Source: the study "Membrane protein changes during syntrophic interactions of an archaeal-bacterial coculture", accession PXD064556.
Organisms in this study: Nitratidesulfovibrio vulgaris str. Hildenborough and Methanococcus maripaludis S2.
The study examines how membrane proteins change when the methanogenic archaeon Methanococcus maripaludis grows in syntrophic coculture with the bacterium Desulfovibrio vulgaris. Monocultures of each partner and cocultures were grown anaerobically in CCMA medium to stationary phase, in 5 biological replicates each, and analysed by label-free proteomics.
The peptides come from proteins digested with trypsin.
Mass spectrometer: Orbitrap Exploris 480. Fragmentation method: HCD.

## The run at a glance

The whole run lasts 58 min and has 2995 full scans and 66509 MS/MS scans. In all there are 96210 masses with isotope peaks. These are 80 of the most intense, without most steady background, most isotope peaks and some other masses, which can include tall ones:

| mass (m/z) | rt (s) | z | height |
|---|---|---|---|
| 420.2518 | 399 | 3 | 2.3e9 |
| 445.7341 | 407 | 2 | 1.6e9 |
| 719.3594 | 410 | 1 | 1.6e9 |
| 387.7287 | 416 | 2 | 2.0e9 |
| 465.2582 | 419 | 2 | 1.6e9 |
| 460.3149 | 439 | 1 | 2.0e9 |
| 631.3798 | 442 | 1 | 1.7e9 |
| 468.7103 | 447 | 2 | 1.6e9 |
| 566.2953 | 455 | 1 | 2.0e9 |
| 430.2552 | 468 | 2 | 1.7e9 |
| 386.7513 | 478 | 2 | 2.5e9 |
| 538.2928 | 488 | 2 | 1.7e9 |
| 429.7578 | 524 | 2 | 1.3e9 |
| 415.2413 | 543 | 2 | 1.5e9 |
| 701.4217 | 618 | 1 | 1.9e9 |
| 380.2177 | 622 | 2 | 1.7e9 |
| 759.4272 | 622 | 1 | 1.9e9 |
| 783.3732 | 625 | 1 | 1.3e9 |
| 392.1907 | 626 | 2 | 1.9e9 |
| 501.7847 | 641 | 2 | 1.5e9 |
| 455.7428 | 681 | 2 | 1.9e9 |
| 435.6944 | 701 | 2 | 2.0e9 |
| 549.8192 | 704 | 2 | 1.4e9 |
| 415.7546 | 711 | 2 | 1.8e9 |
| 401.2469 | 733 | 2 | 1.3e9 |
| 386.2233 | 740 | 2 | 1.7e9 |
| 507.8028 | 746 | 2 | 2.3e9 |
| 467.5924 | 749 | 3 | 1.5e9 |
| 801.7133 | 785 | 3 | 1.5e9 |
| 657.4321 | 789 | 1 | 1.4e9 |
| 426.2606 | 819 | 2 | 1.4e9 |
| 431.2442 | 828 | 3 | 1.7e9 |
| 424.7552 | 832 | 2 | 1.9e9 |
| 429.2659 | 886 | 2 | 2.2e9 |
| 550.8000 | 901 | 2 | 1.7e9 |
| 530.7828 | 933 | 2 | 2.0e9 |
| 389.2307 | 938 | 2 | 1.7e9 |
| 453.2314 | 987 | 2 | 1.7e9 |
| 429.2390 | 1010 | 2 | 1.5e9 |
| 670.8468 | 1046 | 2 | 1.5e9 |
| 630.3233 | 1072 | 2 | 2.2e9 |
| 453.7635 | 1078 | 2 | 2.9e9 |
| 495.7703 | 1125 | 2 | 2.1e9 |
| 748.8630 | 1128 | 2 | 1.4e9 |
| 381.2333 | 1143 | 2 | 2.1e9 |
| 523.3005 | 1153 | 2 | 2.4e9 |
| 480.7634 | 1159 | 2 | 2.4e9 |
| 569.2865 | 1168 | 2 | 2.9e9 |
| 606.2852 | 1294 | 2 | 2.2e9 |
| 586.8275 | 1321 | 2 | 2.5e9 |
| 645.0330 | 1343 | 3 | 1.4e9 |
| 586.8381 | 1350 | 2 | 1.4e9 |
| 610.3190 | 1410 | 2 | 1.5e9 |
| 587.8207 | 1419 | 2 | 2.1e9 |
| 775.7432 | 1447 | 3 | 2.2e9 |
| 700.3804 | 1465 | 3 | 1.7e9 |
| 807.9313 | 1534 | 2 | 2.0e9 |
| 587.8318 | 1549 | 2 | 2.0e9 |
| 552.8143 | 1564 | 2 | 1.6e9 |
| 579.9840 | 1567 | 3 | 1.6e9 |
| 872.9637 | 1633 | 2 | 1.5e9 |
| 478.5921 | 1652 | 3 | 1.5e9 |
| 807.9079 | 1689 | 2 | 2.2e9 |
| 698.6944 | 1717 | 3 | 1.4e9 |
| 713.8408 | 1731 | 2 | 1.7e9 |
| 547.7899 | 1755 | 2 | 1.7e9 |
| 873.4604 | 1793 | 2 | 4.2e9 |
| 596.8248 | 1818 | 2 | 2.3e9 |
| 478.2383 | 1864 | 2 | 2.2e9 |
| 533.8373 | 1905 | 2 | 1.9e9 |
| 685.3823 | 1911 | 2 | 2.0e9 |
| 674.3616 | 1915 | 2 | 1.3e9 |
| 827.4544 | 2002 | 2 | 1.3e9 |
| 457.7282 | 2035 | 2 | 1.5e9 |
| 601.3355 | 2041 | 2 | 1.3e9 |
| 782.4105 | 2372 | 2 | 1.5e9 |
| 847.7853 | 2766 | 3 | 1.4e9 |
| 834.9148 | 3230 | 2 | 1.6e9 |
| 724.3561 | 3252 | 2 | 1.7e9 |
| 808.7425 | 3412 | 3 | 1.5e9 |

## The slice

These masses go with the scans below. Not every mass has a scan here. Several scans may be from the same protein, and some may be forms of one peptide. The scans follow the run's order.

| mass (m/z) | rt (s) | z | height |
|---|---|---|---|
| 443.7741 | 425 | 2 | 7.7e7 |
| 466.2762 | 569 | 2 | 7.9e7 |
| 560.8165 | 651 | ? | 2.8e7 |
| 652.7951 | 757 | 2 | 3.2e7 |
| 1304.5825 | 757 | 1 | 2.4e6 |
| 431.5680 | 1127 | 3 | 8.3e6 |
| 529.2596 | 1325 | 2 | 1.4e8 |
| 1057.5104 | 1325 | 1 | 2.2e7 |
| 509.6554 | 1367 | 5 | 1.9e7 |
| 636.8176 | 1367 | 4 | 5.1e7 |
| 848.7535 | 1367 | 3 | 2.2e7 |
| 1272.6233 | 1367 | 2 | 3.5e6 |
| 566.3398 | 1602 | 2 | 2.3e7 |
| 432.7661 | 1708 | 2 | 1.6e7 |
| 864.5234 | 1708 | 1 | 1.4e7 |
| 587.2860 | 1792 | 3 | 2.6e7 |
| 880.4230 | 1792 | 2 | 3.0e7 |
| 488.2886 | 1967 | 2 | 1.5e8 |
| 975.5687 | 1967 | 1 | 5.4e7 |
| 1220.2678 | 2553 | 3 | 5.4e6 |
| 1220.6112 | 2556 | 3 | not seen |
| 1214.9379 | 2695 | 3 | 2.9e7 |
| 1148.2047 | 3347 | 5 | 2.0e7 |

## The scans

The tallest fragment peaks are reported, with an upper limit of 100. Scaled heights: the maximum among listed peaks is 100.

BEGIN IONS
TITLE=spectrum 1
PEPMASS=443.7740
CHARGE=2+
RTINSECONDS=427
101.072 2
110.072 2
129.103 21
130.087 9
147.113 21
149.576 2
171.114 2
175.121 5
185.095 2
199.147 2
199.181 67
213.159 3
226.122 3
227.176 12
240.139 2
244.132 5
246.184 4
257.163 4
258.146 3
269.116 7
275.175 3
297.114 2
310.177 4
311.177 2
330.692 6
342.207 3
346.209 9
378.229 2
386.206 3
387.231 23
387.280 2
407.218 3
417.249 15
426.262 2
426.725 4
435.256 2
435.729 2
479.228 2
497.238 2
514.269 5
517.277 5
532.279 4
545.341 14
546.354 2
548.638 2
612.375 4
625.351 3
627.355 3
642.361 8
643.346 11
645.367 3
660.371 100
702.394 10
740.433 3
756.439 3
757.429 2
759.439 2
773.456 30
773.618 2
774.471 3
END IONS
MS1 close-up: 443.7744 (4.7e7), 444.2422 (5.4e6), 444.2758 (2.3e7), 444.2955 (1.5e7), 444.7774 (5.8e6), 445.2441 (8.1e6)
Matched peaks:
147.113 y1 +K
275.175 y2 +Q
346.209 y3 +A
417.249 y4 +A
545.341 y5 +K
660.371 y6 +D
330.692 y6(2+)
773.456 y7 +I
387.231 y7(2+)
227.176 b2 +LI
342.207 b3 +D
612.375 b6 +KAA
740.433 b7 +Q
129.103 y1-18
130.087 y1-17
257.163 y2-18
258.146 y2-17
642.361 y6-18
643.346 y6-17
378.229 y7-18(2+)
199.181 a2
435.256 p-17(2+)
244.132 internal DK
386.206 internal DKAA
101.072 imm Q
Possible identities:
* LIDKAAQK | 99%
Protein: Glutamine synthetase, type I (glnA, Q725N2, Nitratidesulfovibrio vulgaris)

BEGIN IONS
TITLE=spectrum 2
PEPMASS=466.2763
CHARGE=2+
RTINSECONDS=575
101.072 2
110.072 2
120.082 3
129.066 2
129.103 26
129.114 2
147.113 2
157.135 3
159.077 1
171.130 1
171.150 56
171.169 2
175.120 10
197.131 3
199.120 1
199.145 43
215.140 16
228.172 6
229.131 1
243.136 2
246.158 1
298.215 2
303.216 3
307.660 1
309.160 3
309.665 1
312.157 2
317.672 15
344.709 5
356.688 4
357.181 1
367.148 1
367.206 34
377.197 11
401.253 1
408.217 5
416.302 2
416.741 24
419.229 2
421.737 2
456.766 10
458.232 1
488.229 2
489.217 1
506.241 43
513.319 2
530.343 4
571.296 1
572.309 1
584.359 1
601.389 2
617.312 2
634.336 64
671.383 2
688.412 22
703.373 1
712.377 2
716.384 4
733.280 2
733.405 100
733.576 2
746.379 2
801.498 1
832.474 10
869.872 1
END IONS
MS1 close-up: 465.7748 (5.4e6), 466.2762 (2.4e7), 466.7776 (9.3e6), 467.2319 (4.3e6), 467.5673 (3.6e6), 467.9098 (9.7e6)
Matched peaks:
175.120 y1 +R
246.158 y2 +A
377.197 y3 +M
506.241 y4 +E
634.336 y5 +K
317.672 y5(2+)
733.405 y6 +V
367.206 y6(2+)
832.474 y7 +V
416.741 y7(2+)
199.145 b2 +VV
298.215 b3 +V
229.131 y2-17
488.229 y4-18
489.217 y4-17
617.312 y5-17
309.160 y5-17(2+)
716.384 y6-17
171.150 a2
228.172 internal VK
129.114 imm R
Possible identities:
* VVVKEMAR | 99%
Protein: Glutamine synthetase, type I (glnA, Q725N2, Nitratidesulfovibrio vulgaris)

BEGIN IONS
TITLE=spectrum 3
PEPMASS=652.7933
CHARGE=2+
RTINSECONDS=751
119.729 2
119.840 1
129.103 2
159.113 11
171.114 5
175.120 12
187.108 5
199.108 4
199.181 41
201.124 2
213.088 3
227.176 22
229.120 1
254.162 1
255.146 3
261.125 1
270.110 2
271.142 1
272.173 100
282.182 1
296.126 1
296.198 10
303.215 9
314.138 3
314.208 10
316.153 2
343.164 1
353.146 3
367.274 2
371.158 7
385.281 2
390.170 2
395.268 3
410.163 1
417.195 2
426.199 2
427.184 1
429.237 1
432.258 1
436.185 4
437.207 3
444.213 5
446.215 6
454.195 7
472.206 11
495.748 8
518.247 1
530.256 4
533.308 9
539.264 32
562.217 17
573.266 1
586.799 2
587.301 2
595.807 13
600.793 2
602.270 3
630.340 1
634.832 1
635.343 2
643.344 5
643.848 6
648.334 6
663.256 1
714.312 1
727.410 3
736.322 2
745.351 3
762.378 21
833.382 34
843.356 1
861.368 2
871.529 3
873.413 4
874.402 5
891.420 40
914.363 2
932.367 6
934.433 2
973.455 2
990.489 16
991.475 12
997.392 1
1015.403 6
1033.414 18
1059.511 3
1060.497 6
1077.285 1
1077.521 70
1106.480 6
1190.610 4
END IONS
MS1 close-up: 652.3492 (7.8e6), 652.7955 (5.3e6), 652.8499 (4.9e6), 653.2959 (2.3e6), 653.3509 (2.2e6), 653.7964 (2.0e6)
Matched peaks:
175.120 y1 +R
272.173 y2 +P
573.266 y5 +EGD
736.322 y6 +Y
833.382 y7 +P
417.195 y7(2+)
934.433 y8 +T
1106.480 y10 +DG
602.270 y11(2+) +P
199.108 b2 +TP
314.138 b3 +D
371.158 b4 +G
472.206 b5 +T
861.368 b8 +PYE
1033.414 b10 +GD
254.162 y2-18
255.146 y2-17
296.126 b3-18
353.146 b4-18
454.195 b5-18
714.312 b7-18
843.356 b8-18
1015.403 b10-18
171.114 a2
343.164 a4
444.213 a5
270.110 internal PDG
390.170 internal PYE
562.217 internal PYEGD
Possible identities:
* TPDGTPYEGDPR | 99%
Protein: Glutamine synthetase, type I (glnA, Q725N2, Nitratidesulfovibrio vulgaris)
Probably co-isolated: LLSVENDTEKR/2 at m/z 652.35, with b2 227.176, y2 303.215, b3 314.208, y3 432.258, y4 533.308, y5 648.334, y6 762.378, y7 891.420, y8 990.489, y9 1077.521, y10 1190.610

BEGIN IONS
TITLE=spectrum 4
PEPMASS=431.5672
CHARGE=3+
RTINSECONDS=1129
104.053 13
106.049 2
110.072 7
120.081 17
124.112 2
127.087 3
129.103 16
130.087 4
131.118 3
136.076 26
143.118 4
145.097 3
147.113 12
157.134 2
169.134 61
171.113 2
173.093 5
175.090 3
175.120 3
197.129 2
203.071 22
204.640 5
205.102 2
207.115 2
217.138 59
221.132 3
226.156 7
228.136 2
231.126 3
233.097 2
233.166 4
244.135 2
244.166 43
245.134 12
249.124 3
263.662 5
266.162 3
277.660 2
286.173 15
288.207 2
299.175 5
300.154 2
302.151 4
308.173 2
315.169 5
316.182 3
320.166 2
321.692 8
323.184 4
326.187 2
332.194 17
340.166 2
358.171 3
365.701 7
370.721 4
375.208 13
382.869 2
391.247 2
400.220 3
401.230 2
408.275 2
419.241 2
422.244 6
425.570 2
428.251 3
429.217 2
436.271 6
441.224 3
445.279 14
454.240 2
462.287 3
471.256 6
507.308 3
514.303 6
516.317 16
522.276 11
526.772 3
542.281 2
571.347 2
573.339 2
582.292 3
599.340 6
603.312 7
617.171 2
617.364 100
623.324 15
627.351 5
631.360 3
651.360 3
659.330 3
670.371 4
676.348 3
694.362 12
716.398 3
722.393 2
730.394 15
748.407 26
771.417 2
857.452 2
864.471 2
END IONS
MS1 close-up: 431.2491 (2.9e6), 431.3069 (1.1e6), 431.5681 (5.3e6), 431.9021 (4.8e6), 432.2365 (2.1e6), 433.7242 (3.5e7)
Matched peaks:
147.113 y1 +K
244.166 y2 +P
375.208 y3 +M
522.276 y4 +F
623.324 y5 +T
694.362 y6 +A
429.217 y7(2+) +Y
266.162 b2 +KH
323.184 b3 +G
436.271 b4 +I
670.371 b6 +YA
771.417 b7 +T
129.103 y1-18
130.087 y1-17
226.156 y2-18
676.348 y6-18
419.241 b4-17
408.275 a4
308.173 internal HGI
104.053 imm M
110.072 imm H
120.081 imm F
136.076 imm Y
Possible identities:
* KHGIYATFMPK | 99%
Protein: Glutamine synthetase, type I (glnA, Q725N2, Nitratidesulfovibrio vulgaris)

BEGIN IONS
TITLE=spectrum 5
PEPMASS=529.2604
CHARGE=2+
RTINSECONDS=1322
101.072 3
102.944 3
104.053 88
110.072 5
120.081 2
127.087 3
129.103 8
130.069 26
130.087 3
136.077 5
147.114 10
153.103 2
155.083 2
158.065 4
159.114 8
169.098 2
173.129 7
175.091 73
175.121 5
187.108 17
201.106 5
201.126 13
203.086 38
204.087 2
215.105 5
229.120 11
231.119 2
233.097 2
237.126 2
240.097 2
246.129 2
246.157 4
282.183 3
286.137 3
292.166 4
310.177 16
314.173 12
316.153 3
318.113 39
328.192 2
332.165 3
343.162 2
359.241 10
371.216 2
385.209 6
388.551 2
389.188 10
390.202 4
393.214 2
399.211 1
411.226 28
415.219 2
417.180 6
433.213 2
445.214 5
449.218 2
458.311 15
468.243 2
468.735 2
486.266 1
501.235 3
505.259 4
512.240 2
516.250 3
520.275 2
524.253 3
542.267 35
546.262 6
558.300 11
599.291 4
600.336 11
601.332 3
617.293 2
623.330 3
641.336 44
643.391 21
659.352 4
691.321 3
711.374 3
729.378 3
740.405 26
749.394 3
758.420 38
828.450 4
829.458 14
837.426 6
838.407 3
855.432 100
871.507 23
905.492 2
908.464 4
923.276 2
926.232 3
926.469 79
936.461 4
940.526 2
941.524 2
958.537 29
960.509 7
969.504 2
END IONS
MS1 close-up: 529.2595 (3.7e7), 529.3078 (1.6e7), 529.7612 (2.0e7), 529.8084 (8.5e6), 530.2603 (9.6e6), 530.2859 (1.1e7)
Matched peaks:
147.114 y1 +K
310.177 y2 +Y
411.226 y3 +T
542.267 y4 +M
641.336 y5 +V
740.405 y6 +V
855.432 y7 +D
926.469 y8 +A
203.086 b2 +MA
318.113 b3 +D
417.180 b4 +V
516.250 b5 +V
129.103 y1-18
130.087 y1-17
292.166 y2-18
393.214 y3-18
524.253 y4-18
623.330 y5-18
837.426 y7-18
838.407 y7-17
908.464 y8-18
175.091 a2
389.188 a4
215.105 internal DV
231.119 internal VM
233.097 internal MT
314.173 internal DVV
332.165 internal VMT
385.209 internal ADVV
445.214 internal DVVM
104.053 imm M
136.077 imm Y
Possible identities:
* MADVVMTYK | 99%
Protein: Glutamine synthetase, type I (glnA, Q725N2, Nitratidesulfovibrio vulgaris)
Probably co-isolated: VSLDNAVIAR/2 at m/z 529.31, with y1 175.121, b2 187.108, y2 246.157, y3 359.241, b4 415.219, y4 458.311, y6 643.391, y7 758.420, y8 871.507, y9 958.537

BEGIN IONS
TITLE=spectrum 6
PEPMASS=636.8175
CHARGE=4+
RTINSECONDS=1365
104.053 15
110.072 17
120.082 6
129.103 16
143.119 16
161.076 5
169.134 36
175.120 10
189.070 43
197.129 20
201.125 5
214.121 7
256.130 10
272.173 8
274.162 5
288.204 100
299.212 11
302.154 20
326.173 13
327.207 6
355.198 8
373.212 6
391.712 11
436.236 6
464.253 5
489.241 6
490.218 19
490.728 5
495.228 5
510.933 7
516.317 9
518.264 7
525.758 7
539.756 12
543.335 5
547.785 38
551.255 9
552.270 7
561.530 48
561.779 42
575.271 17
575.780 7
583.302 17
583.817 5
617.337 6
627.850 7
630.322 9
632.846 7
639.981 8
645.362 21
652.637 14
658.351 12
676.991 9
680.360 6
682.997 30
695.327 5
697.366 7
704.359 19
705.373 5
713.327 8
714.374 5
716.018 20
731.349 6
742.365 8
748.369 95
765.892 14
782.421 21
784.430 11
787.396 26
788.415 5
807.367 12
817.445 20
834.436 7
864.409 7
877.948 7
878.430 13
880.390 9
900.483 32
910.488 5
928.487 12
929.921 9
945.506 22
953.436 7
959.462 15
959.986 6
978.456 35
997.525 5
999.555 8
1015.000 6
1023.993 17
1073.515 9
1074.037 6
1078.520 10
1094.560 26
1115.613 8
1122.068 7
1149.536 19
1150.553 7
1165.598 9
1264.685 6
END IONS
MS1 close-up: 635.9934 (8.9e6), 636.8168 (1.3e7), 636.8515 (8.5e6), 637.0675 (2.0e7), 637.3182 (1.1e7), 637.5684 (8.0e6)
Matched peaks:
175.120 y1 +R
288.204 y2 +L
516.317 y4 +ID
645.362 y5 +E
782.421 y6 +H
391.712 y6(2+)
910.488 y7 +Q
997.525 y8 +S
1094.560 y9 +P
547.785 y9(2+)
1165.598 y10 +A
583.302 y10(2+)
1264.685 y11 +V
632.846 y11(2+)
697.366 y12(2+) +E
765.892 y13(2+) +H
510.933 y13(3+)
834.436 y14(2+) +H
877.948 y15(2+) +S
959.462 y16(2+) +Y
639.981 y16(3+)
1023.993 y17(2+) +E
682.997 y17(3+)
1073.515 y18(2+) +V
716.018 y18(3+)
1122.068 y19(2+) +P
748.369 y19(3+)
561.530 y19(4+)
189.070 b2 +MG
302.154 b3 +I
676.991 b18(3+)
1015.000 y17-18(2+)
161.076 a2
274.162 a3
169.134 internal PV-28
197.129 internal PV
256.130 internal APS
326.173 internal PVE
355.198 internal VAPS
489.241 internal PVEY
713.327 internal PVEYSH
104.053 imm M
110.072 imm H
561.779 y19(4+)+i
Possible identities:
* MGIPVEYSHHEVAPSQHEIDLR | 99%
Protein: Glutamine synthetase, type I (glnA, Q725N2, Nitratidesulfovibrio vulgaris)
Probably co-isolated: GVGIQLSVENQK/2 at m/z 636.36, with b3 214.121, b4 327.207, y6 704.359, y7 817.445, y8 945.506, y10 1115.613

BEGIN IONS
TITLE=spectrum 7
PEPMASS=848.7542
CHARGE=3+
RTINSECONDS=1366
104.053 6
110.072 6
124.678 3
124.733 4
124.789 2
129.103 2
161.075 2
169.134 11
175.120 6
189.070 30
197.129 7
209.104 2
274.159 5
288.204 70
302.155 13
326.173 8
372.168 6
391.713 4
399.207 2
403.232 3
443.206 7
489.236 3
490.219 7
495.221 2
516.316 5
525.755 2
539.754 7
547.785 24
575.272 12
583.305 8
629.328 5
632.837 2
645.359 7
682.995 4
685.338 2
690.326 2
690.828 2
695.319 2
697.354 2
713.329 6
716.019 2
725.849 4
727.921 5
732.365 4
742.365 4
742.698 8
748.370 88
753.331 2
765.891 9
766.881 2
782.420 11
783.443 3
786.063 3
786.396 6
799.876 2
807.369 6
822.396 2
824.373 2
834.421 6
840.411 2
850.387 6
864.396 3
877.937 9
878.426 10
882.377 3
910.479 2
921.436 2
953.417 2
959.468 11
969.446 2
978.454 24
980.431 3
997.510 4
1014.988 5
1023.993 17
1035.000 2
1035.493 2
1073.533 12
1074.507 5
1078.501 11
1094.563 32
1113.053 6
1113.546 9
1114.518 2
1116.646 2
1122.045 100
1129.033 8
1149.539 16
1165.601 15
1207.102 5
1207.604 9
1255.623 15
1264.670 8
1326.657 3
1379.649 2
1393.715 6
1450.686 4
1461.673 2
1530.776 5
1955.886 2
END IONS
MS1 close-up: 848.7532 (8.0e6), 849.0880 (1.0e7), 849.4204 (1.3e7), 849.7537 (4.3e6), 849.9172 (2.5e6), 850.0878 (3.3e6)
The same neutral mass as scan 6, in a different charge state and at about the same time. Shared peaks include scan 6's y13(2+), y14(2+), y15(2+), y16(2+), y17(2+), y18(2+), y19(2+) and y19(3+).
Matched peaks:
175.120 y1 +R
288.204 y2 +L
403.232 y3 +D
516.316 y4 +I
645.359 y5 +E
782.420 y6 +H
391.713 y6(2+)
910.479 y7 +Q
997.510 y8 +S
1094.563 y9 +P
547.785 y9(2+)
1165.601 y10 +A
583.305 y10(2+)
1264.670 y11 +V
632.837 y11(2+)
1393.715 y12 +E
697.354 y12(2+)
1530.776 y13 +H
765.891 y13(2+)
834.421 y14(2+) +H
877.937 y15(2+) +S
959.468 y16(2+) +Y
1023.993 y17(2+) +E
1073.533 y18(2+) +V
1122.045 y19(2+) +P
748.370 y19(3+)
786.063 y20(3+) +I
1207.102 y21(2+) +G
189.070 b2 +MG
302.155 b3 +I
399.207 b4 +P
1379.649 b12
690.326 b12(2+)
1450.686 b13 +A
725.849 b13(2+)
1129.033 b20(2+)
1014.988 y17-18(2+)
1113.053 y19-18(2+)
1113.546 y19-17(2+)
161.075 a2
274.159 a3
169.134 internal PV-28
197.129 internal PV
326.173 internal PVE
489.236 internal PVEY
495.221 internal HEID
713.329 internal PVEYSH
104.053 imm M
110.072 imm H
690.828 b12(2+)+i
786.396 y20(3+)+i
1207.604 y21(2+)+i
Possible identities:
* MGIPVEYSHHEVAPSQHEIDLR | 99%
Protein: Glutamine synthetase, type I (glnA, Q725N2, Nitratidesulfovibrio vulgaris)

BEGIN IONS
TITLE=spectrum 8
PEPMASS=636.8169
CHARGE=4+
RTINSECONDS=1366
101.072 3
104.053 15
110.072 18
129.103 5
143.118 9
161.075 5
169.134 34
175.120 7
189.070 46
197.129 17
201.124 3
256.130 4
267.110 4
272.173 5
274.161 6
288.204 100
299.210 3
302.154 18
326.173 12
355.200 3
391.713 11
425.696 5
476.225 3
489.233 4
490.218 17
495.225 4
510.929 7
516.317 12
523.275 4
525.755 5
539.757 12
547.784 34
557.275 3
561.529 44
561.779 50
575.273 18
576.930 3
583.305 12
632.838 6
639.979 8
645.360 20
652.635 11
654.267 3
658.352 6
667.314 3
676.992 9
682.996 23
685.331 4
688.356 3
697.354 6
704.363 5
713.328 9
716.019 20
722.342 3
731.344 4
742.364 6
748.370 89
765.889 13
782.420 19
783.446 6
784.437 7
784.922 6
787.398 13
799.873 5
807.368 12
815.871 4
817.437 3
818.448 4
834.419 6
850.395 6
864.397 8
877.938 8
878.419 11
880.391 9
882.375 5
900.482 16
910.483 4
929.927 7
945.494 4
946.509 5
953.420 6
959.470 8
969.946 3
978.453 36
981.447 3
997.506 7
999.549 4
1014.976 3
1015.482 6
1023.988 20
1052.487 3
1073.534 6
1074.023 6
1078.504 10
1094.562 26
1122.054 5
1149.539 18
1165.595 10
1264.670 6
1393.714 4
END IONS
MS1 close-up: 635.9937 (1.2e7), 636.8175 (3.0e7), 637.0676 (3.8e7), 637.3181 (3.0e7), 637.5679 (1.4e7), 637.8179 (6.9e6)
The same neutral mass as scan 7, at another charge and at about the same time. The peaks in common include that scan's y13(2+), y14(2+), y15(2+), y16(2+), y17(2+), y18(2+), y19(2+) and y19(3+).
Matched peaks:
175.120 y1 +R
288.204 y2 +L
516.317 y4 +ID
645.360 y5 +E
782.420 y6 +H
391.713 y6(2+)
910.483 y7 +Q
997.506 y8 +S
1094.562 y9 +P
547.784 y9(2+)
1165.595 y10 +A
583.305 y10(2+)
1264.670 y11 +V
632.838 y11(2+)
1393.714 y12 +E
697.354 y12(2+)
765.889 y13(2+) +H
510.929 y13(3+)
834.419 y14(2+) +H
877.938 y15(2+) +S
959.470 y16(2+) +Y
639.979 y16(3+)
1023.988 y17(2+) +E
682.996 y17(3+)
1073.534 y18(2+) +V
716.019 y18(3+)
1122.054 y19(2+) +P
748.370 y19(3+)
561.529 y19(4+)
189.070 b2 +MG
302.154 b3 +I
1014.976 b18(2+)
688.356 y12-18(2+)
1015.482 y17-17(2+)
161.075 a2
274.161 a3
169.134 internal PV-28
197.129 internal PV
256.130 internal APS
267.110 internal HE
326.173 internal PVE
355.200 internal VAPS
489.233 internal PVEY
495.225 internal HEID
713.328 internal PVEYSH
101.072 imm Q
104.053 imm M
110.072 imm H
561.779 y19(4+)+i
Possible identities:
* MGIPVEYSHHEVAPSQHEIDLR | 99%
Protein: Glutamine synthetase, type I (glnA, Q725N2, Nitratidesulfovibrio vulgaris)
Probably co-isolated: ATTVLEDATVPR/2 at m/z 636.84, with y2 272.173, y6 658.352, y7 787.398, y8 900.482, y9 999.549

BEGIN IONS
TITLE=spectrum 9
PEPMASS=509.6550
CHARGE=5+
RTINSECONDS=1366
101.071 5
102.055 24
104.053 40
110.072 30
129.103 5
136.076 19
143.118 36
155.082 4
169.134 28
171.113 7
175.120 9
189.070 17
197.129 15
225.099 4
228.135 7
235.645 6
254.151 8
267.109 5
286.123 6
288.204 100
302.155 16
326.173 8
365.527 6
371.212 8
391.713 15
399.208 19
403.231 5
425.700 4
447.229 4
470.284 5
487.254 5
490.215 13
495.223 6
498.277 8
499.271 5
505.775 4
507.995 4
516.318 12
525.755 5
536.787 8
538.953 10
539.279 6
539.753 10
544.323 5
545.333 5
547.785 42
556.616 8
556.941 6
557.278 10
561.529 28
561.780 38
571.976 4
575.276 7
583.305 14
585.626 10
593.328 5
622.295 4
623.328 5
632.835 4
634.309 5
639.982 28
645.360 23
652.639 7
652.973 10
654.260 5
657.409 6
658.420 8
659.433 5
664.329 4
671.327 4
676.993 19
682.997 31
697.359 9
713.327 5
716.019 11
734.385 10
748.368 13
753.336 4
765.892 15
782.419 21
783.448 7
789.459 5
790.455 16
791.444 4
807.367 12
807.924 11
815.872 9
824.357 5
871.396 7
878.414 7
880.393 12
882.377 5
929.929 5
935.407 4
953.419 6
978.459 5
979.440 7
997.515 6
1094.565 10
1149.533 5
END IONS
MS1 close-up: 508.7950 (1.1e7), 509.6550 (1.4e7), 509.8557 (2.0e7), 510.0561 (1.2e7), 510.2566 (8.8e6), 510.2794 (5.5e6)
Same neutral mass as scan 8, at another charge and at about the same time. Shared peaks include scan 8's y10(2+), y11(2+), y12(2+), y13(2+), y16(3+), y17(3+), y18(3+) and y19(3+).
Matched peaks:
175.120 y1 +R
288.204 y2 +L
403.231 y3 +D
516.318 y4 +I
645.360 y5 +E
782.419 y6 +H
391.713 y6(2+)
997.515 y8 +SQ
1094.565 y9 +P
547.785 y9(2+)
365.527 y9(3+)
583.305 y10(2+) +A
632.835 y11(2+) +V
697.359 y12(2+) +E
765.892 y13(2+) +H
556.616 y14(3+) +H
585.626 y15(3+) +S
639.982 y16(3+) +Y
682.997 y17(3+) +E
716.019 y18(3+) +V
748.368 y19(3+) +P
189.070 b2 +MG
302.155 b3 +I
399.208 b4 +P
498.277 b5 +V
447.229 y7-17(2+)
371.212 a4
470.284 a5
143.118 internal GI-28
169.134 internal PV-28
171.113 internal GI
197.129 internal PV
225.099 internal SH
267.109 internal HE
326.173 internal PVE
495.223 internal HEID
713.327 internal PVEYSH
101.071 imm Q
102.055 imm E
104.053 imm M
110.072 imm H
136.076 imm Y
Possible identities:
* MGIPVEYSHHEVAPSQHEIDLR | 99%
Protein: Glutamine synthetase, type I (glnA, Q725N2, Nitratidesulfovibrio vulgaris)

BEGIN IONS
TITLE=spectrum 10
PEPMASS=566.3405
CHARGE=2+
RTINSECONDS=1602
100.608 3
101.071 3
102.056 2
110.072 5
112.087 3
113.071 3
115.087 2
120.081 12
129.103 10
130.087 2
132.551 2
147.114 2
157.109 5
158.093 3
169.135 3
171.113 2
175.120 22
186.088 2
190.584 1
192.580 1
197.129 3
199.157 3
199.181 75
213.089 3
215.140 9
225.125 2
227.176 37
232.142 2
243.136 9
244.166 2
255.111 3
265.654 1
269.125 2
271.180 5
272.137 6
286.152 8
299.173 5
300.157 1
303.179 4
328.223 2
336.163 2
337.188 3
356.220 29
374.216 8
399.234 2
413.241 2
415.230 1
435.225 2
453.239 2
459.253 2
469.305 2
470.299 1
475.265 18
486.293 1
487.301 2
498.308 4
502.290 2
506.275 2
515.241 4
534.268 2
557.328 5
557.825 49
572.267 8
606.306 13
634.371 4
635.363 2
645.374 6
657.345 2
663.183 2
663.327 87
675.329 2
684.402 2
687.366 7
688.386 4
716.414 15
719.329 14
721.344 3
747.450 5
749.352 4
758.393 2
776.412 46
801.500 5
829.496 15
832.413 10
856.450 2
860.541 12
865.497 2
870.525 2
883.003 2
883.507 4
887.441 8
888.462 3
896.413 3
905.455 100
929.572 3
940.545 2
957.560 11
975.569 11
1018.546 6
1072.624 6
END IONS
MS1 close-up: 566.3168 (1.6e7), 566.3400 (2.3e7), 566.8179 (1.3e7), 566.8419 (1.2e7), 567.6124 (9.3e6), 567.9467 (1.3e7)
Matched peaks:
175.120 y1 +R
303.179 y2 +Q
487.301 y4 +AL
634.371 y5 +F
747.450 y6 +I
860.541 y7 +I
975.569 y8 +D
272.137 b2 +RD
498.308 b4 +II
645.374 b5 +F
716.414 b6 +A
829.496 b7 +L
957.560 b8 +Q
157.109 y1-18
158.093 y1-17
286.152 y2-17
399.234 y3-17
255.111 b2-17
801.500 a7
557.328 p-18(2+)
557.825 p-17(2+)
101.071 imm Q
112.087 imm R-17
120.081 imm F
Possible identities:
* RDIIFALQR | 99%
Protein: Glutamine synthetase, type I (glnA, Q725N2, Nitratidesulfovibrio vulgaris)
Probably co-isolated: LIELGMTAAGR/2 at m/z 566.32, with b2 227.176, y2 232.142, b3 356.220, y4 374.216, b4 469.305, y5 475.265, y6 606.306, y7 663.327, y8 776.412, y9 905.455, y10 1018.546

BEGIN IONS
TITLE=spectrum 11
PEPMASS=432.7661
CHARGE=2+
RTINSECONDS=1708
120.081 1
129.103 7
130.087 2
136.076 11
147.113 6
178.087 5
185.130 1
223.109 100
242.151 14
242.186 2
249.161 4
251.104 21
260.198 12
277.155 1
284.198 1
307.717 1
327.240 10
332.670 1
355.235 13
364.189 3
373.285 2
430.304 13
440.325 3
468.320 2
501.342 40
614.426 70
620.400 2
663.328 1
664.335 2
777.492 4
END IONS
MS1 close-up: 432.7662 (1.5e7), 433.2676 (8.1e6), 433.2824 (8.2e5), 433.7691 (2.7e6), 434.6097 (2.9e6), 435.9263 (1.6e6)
Matched peaks:
147.113 y1 +K
260.198 y2 +L
373.285 y3 +L
430.304 y4 +G
501.342 y5 +A
614.426 y6 +I
307.717 y6(2+)
777.492 y7 +Y
251.104 b2 +SY
364.189 b3 +I
129.103 y1-18
130.087 y1-17
242.186 y2-18
223.109 a2
185.130 internal IA
242.151 internal IAG
249.161 internal YI-28
277.155 internal YI
284.198 internal GLL
355.235 internal IAGL
136.076 imm Y
Possible identities:
* SYIAGLLK | 99%
Protein: Glutamine synthetase, type I (glnA, Q725N2, Nitratidesulfovibrio vulgaris)

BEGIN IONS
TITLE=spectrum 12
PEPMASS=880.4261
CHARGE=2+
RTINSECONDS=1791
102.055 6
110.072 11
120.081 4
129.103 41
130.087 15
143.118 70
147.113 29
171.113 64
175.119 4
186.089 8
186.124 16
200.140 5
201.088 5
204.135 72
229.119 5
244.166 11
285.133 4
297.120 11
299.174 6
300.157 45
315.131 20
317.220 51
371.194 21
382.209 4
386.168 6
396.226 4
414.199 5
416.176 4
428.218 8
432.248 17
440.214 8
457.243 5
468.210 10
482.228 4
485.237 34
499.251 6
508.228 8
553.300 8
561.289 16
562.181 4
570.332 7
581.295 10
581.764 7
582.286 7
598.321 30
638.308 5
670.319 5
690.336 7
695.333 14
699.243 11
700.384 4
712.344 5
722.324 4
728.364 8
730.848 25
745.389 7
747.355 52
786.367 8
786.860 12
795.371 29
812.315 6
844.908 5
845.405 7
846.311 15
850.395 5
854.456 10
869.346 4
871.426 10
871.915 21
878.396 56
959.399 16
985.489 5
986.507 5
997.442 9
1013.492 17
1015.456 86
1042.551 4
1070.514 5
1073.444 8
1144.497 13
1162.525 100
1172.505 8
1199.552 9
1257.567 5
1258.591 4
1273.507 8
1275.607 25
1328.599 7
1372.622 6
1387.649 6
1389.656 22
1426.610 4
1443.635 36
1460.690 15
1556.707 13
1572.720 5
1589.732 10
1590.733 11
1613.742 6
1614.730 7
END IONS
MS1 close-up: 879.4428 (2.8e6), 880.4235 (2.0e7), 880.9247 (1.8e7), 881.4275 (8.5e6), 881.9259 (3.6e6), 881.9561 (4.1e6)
Matched peaks:
147.113 y1 +K
204.135 y2 +G
317.220 y3 +L
432.248 y4 +D
561.289 y5 +E
690.336 y6 +E
747.355 y7 +G
878.396 y8 +M
1015.456 y9 +H
508.228 y9(2+)
1162.525 y10 +F
581.764 y10(2+)
1275.607 y11 +I
638.308 y11(2+)
1389.656 y12 +N
695.333 y12(2+)
1460.690 y13 +A
730.848 y13(2+)
1589.732 y14 +E
795.371 y14(2+)
844.908 y15(2+) +V
171.113 b2 +AV
300.157 b3 +E
371.194 b4 +A
485.237 b5 +N
598.321 b6 +I
745.389 b7 +F
1013.492 b9 +HM
1070.514 b10 +G
1199.552 b11 +E
1328.599 b12 +E
1443.635 b13 +D
722.324 b13(2+)
1556.707 b14 +L
1613.742 b15 +G
129.103 y1-18
130.087 y1-17
186.124 y2-18
997.442 y9-18
1258.591 y11-17
1372.622 y12-17
1572.720 y14-17
786.367 y14-18(2+)
786.860 y14-17(2+)
468.210 b5-17
581.295 b6-17
728.364 b7-17
1426.610 b13-17
143.118 a2
457.243 a5
871.915 p-17(2+)
186.089 internal AN
201.088 internal EA
229.119 internal VE
297.120 internal EAN-18
299.174 internal ANI
315.131 internal EAN
414.199 internal VEAN
416.176 internal FHM
428.218 internal EANI
102.055 imm E
110.072 imm H
120.081 imm F
845.405 y15(2+)+i
1590.733 y14+i
Possible identities:
* AVEANIFHMGEEDLGK | 99%
Protein: Glutamine synthetase, type I (glnA, Q725N2, Nitratidesulfovibrio vulgaris)

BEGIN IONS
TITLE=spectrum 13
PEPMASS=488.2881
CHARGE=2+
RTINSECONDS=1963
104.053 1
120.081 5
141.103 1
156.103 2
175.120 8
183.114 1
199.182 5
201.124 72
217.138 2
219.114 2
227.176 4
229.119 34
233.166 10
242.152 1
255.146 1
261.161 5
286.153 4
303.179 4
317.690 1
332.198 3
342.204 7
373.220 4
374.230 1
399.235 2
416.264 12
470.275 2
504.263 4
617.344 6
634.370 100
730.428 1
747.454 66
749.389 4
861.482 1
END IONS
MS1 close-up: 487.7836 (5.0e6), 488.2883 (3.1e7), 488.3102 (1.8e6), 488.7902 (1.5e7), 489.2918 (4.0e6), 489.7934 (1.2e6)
Relative to scan 10, this peptide measures about 156.10 Da lighter. Recurring here: scan 10's y1, y2, y5 and y6. Moved by the same mass: scan 10's b4 to 342.204 (b3 here).
Matched peaks:
175.120 y1 +R
303.179 y2 +Q
416.264 y3 +L
634.370 y5 +FA
317.690 y5(2+)
747.454 y6 +I
374.230 y6(2+)
229.119 b2 +DI
342.204 b3 +I
286.153 y2-17
399.235 y3-17
470.275 y4-17
617.344 y5-17
730.428 y6-17
201.124 a2
199.182 internal II-28
219.114 internal FA
227.176 internal II
233.166 internal IF-28
242.152 internal LQ
261.161 internal IF
332.198 internal IFA
120.081 imm F
Possible identities:
* DIIFALQR | 85%
Protein: Glutamine synthetase, type I (glnA, Q725N2, Nitratidesulfovibrio vulgaris)

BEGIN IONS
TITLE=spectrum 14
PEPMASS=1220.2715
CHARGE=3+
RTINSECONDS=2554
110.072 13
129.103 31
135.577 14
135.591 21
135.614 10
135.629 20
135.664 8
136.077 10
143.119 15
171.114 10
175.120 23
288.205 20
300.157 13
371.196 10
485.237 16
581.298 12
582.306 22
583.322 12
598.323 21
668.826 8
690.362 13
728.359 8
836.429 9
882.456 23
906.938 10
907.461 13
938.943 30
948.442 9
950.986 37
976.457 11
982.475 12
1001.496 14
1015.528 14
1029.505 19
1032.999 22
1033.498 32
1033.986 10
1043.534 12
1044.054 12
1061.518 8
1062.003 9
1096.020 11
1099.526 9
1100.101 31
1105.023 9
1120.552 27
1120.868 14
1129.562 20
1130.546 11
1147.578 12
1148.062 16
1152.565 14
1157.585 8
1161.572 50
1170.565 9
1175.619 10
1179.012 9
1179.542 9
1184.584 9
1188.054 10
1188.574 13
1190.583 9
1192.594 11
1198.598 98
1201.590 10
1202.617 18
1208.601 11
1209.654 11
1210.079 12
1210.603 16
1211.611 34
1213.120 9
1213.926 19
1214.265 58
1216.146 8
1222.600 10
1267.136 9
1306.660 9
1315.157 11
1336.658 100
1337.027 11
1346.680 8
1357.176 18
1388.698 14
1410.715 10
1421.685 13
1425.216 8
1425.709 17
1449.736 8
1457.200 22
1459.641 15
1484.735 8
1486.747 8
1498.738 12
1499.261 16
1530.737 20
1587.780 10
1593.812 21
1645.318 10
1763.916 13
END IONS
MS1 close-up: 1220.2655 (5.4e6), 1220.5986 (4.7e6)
Matched peaks:
175.120 y1 +R
288.205 y2 +L
690.362 y6
982.475 y8 +YE
1336.658 y12
668.826 y12(2+)
1449.736 y13 +L
1593.812 y15 +GS
1763.916 y17 +GI
950.986 y18(2+) +H
1043.534 y20(2+) +GK
1100.101 y21(2+) +L
1157.585 y22(2+) +D
1315.157 y25(2+) +GEE
1388.698 y26(2+) +M[Oxidation]
1457.200 y27(2+) +H
1530.737 y28(2+) +F
171.114 b2 +AV
300.157 b3 +E
371.196 b4 +A
485.237 b5 +N
598.323 b6 +I
882.456 b8 +FH
1029.505 b9 +M[Oxidation]
1459.641 b13
976.457 b18(2+)
1032.999 b19(2+) +I
1061.518 b20(2+) +G
1105.023 b21(2+) +S
1161.572 b22(2+) +L
1210.079 b23(2+) +P
1484.735 b28(2+)
1222.600 y11-17
1213.120 y23-18(2+)
1306.660 y25-17(2+)
1498.738 y28-64(2+)
581.298 b6-17
728.359 b7-17
938.943 b17-18(2+)
1096.020 b21-18(2+)
1152.565 b22-18(2+)
1201.590 b23-17(2+)
143.119 a2
1001.496 a9
1198.598 p-64(3+)
1213.926 p-18(3+)
1214.265 p-17(3+)
110.072 imm H
136.077 imm Y
582.306 b6-17+i
1033.498 b19(2+)+i
Possible identities:
* AVEANIFHM[Oxidation]GEEDLGKHGIGSLPGSLYEAAMELR as its M+1 isotope | 95%
Protein: Glutamine synthetase, type I (glnA, Q725N2, Nitratidesulfovibrio vulgaris)

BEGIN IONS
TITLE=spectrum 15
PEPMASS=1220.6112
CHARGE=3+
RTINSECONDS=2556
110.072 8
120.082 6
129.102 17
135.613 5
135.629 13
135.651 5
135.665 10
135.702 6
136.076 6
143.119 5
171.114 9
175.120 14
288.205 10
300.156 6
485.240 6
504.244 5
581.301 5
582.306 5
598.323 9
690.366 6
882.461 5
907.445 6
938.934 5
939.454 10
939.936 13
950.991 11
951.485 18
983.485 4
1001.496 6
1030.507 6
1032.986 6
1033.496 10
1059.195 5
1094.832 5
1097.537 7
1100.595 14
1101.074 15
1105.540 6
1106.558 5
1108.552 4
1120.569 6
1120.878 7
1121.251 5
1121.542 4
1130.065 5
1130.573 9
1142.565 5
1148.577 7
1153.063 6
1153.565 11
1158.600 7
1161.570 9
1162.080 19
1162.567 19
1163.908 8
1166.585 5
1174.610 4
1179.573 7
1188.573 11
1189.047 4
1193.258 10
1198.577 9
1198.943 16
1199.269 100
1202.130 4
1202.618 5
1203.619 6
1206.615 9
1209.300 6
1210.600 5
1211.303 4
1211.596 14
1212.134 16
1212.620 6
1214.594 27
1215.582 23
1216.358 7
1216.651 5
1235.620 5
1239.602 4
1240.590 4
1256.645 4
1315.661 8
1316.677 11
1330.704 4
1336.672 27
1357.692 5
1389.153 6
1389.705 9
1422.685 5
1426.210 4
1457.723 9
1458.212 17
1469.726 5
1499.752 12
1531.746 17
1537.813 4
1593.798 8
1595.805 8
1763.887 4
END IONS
Matched peaks:
175.120 y1 +R
288.205 y2 +L
690.366 y6
1239.602 y11
1336.672 y12 +P
1593.798 y15 +GSL
1763.887 y17 +GI
950.991 y18(2+) +H
171.114 b2 +AV
300.156 b3 +E
485.240 b5 +AN
598.323 b6 +I
882.461 b8 +FH
1032.986 b19(2+)
1161.570 b22(2+) +GSL
1148.577 y22-18(2+)
581.301 b6-17
938.934 b17-18(2+)
1153.063 b22-17(2+)
143.119 a2
110.072 imm H
120.082 imm F
136.076 imm Y
582.306 b6-17+i
951.485 y18(2+)+i
1033.496 b19(2+)+i
1153.565 b22-17(2+)+i
1162.080 b22(2+)+i
Possible identities:
* AVEANIFHM[Oxidation]GEEDLGKHGIGSLPGSLYEAAMELR as its M+2 isotope | 75%
* AVEANIFH[Oxidation]MGEEDLGKHGIGSLPGSLYEAAMELR as its M+2 isotope | 10%
Protein: Glutamine synthetase, type I (glnA, Q725N2, Nitratidesulfovibrio vulgaris)

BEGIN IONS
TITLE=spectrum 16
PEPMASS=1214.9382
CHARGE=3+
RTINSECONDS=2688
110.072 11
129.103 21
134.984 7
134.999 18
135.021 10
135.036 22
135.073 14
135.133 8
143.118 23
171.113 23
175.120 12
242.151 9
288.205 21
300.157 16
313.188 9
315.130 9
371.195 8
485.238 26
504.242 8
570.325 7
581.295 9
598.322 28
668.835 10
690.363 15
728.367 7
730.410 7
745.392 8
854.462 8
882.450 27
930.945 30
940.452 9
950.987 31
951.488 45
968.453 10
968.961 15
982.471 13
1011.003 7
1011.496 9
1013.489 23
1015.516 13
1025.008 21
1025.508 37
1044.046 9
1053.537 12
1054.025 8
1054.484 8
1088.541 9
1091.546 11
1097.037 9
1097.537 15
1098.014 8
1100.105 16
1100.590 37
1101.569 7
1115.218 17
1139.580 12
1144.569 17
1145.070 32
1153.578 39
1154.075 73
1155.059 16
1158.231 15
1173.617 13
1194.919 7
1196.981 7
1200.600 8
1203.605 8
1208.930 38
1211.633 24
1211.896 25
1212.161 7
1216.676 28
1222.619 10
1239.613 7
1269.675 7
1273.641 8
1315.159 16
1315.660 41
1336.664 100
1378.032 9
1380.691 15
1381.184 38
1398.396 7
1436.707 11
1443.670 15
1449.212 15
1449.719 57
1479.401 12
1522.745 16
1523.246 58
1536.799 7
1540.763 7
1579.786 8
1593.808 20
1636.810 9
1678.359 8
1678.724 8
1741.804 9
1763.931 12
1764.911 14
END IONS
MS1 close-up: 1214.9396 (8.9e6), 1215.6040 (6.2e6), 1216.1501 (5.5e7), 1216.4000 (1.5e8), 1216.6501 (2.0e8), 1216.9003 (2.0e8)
Matched peaks:
175.120 y1 +R
288.205 y2 +L
690.363 y6
982.471 y8 +YE
1239.613 y11 +GSL
1336.664 y12 +P
668.835 y12(2+)
1536.799 y14 +SL
1593.808 y15 +G
950.987 y18(2+) +HGI
1315.159 y25(2+)
1380.691 y26(2+) +M
1449.212 y27(2+) +H
1522.745 y28(2+) +F
171.113 b2 +AV
300.157 b3 +E
371.195 b4 +A
485.238 b5 +N
598.322 b6 +I
745.392 b7 +F
882.450 b8 +H
1013.489 b9 +M
968.453 b18(2+)
1025.008 b19(2+) +I
1097.037 b21(2+) +GS
1153.578 b22(2+) +L
581.295 b6-17
728.367 b7-17
930.945 b17-18(2+)
1144.569 b22-18(2+)
1145.070 b22-17(2+)
143.118 a2
570.325 a6
854.462 a8
1208.930 p-17(3+)
315.130 internal EAN
110.072 imm H
951.488 y18(2+)+i
968.961 b18(2+)+i
1025.508 b19(2+)+i
1097.537 b21(2+)+i
1154.075 b22(2+)+i
1315.660 y25(2+)+i
1381.184 y26(2+)+i
1449.719 y27(2+)+i
1523.246 y28(2+)+i
Possible identities:
* AVEANIFHMGEEDLGKHGIGSLPGSLYEAAMELR as its M+1 isotope | 99%
Protein: Glutamine synthetase, type I (glnA, Q725N2, Nitratidesulfovibrio vulgaris)

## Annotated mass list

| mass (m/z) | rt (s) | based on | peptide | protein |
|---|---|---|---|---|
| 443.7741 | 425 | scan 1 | LIDKAAQK | glnA |
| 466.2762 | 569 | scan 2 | VVVKEMAR | glnA |
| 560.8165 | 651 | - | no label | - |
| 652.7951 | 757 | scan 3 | TPDGTPYEGDPR | glnA |
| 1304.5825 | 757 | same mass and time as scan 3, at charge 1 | TPDGTPYEGDPR | glnA |
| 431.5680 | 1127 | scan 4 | KHGIYATFMPK | glnA |
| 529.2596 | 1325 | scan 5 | MADVVMTYK | glnA |
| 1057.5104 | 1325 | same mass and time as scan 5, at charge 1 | MADVVMTYK | glnA |
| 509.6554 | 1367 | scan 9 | MGIPVEYSHHEVAPSQHEIDLR | glnA |
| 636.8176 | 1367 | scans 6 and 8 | MGIPVEYSHHEVAPSQHEIDLR | glnA |
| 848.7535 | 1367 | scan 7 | MGIPVEYSHHEVAPSQHEIDLR | glnA |
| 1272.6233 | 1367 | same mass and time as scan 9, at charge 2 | MGIPVEYSHHEVAPSQHEIDLR | glnA |
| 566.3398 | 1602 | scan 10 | RDIIFALQR | glnA |
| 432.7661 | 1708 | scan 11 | SYIAGLLK | glnA |
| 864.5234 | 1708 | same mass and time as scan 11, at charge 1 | SYIAGLLK | glnA |
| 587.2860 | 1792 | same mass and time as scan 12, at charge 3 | AVEANIFHMGEEDLGK | glnA |
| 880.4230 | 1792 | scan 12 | AVEANIFHMGEEDLGK | glnA |
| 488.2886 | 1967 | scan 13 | DIIFALQR | glnA |
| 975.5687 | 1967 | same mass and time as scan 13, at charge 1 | DIIFALQR | glnA |
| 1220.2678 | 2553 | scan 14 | AVEANIFHM[Oxidation]GEEDLGKHGIGSLPGSLYEAAMELR as its M+1 isotope | glnA |
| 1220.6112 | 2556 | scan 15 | AVEANIFHM[Oxidation]GEEDLGKHGIGSLPGSLYEAAMELR as its M+2 isotope (site uncertain) | glnA |
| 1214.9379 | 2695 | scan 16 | AVEANIFHMGEEDLGKHGIGSLPGSLYEAAMELR as its M+1 isotope | glnA |
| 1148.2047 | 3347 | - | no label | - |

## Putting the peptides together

- Scans 1, 2, 3, 4, 5, 6, 7, 8, 9, 10, 11, 12, 13, 14, 15 and 16: 11 peptides of Glutamine synthetase, type I (glnA, Q725N2, Nitratidesulfovibrio vulgaris). These scans cover residues 103-114, 120-127, 170-200, 207-234, 273-280 and 370-403 of its 447 residues.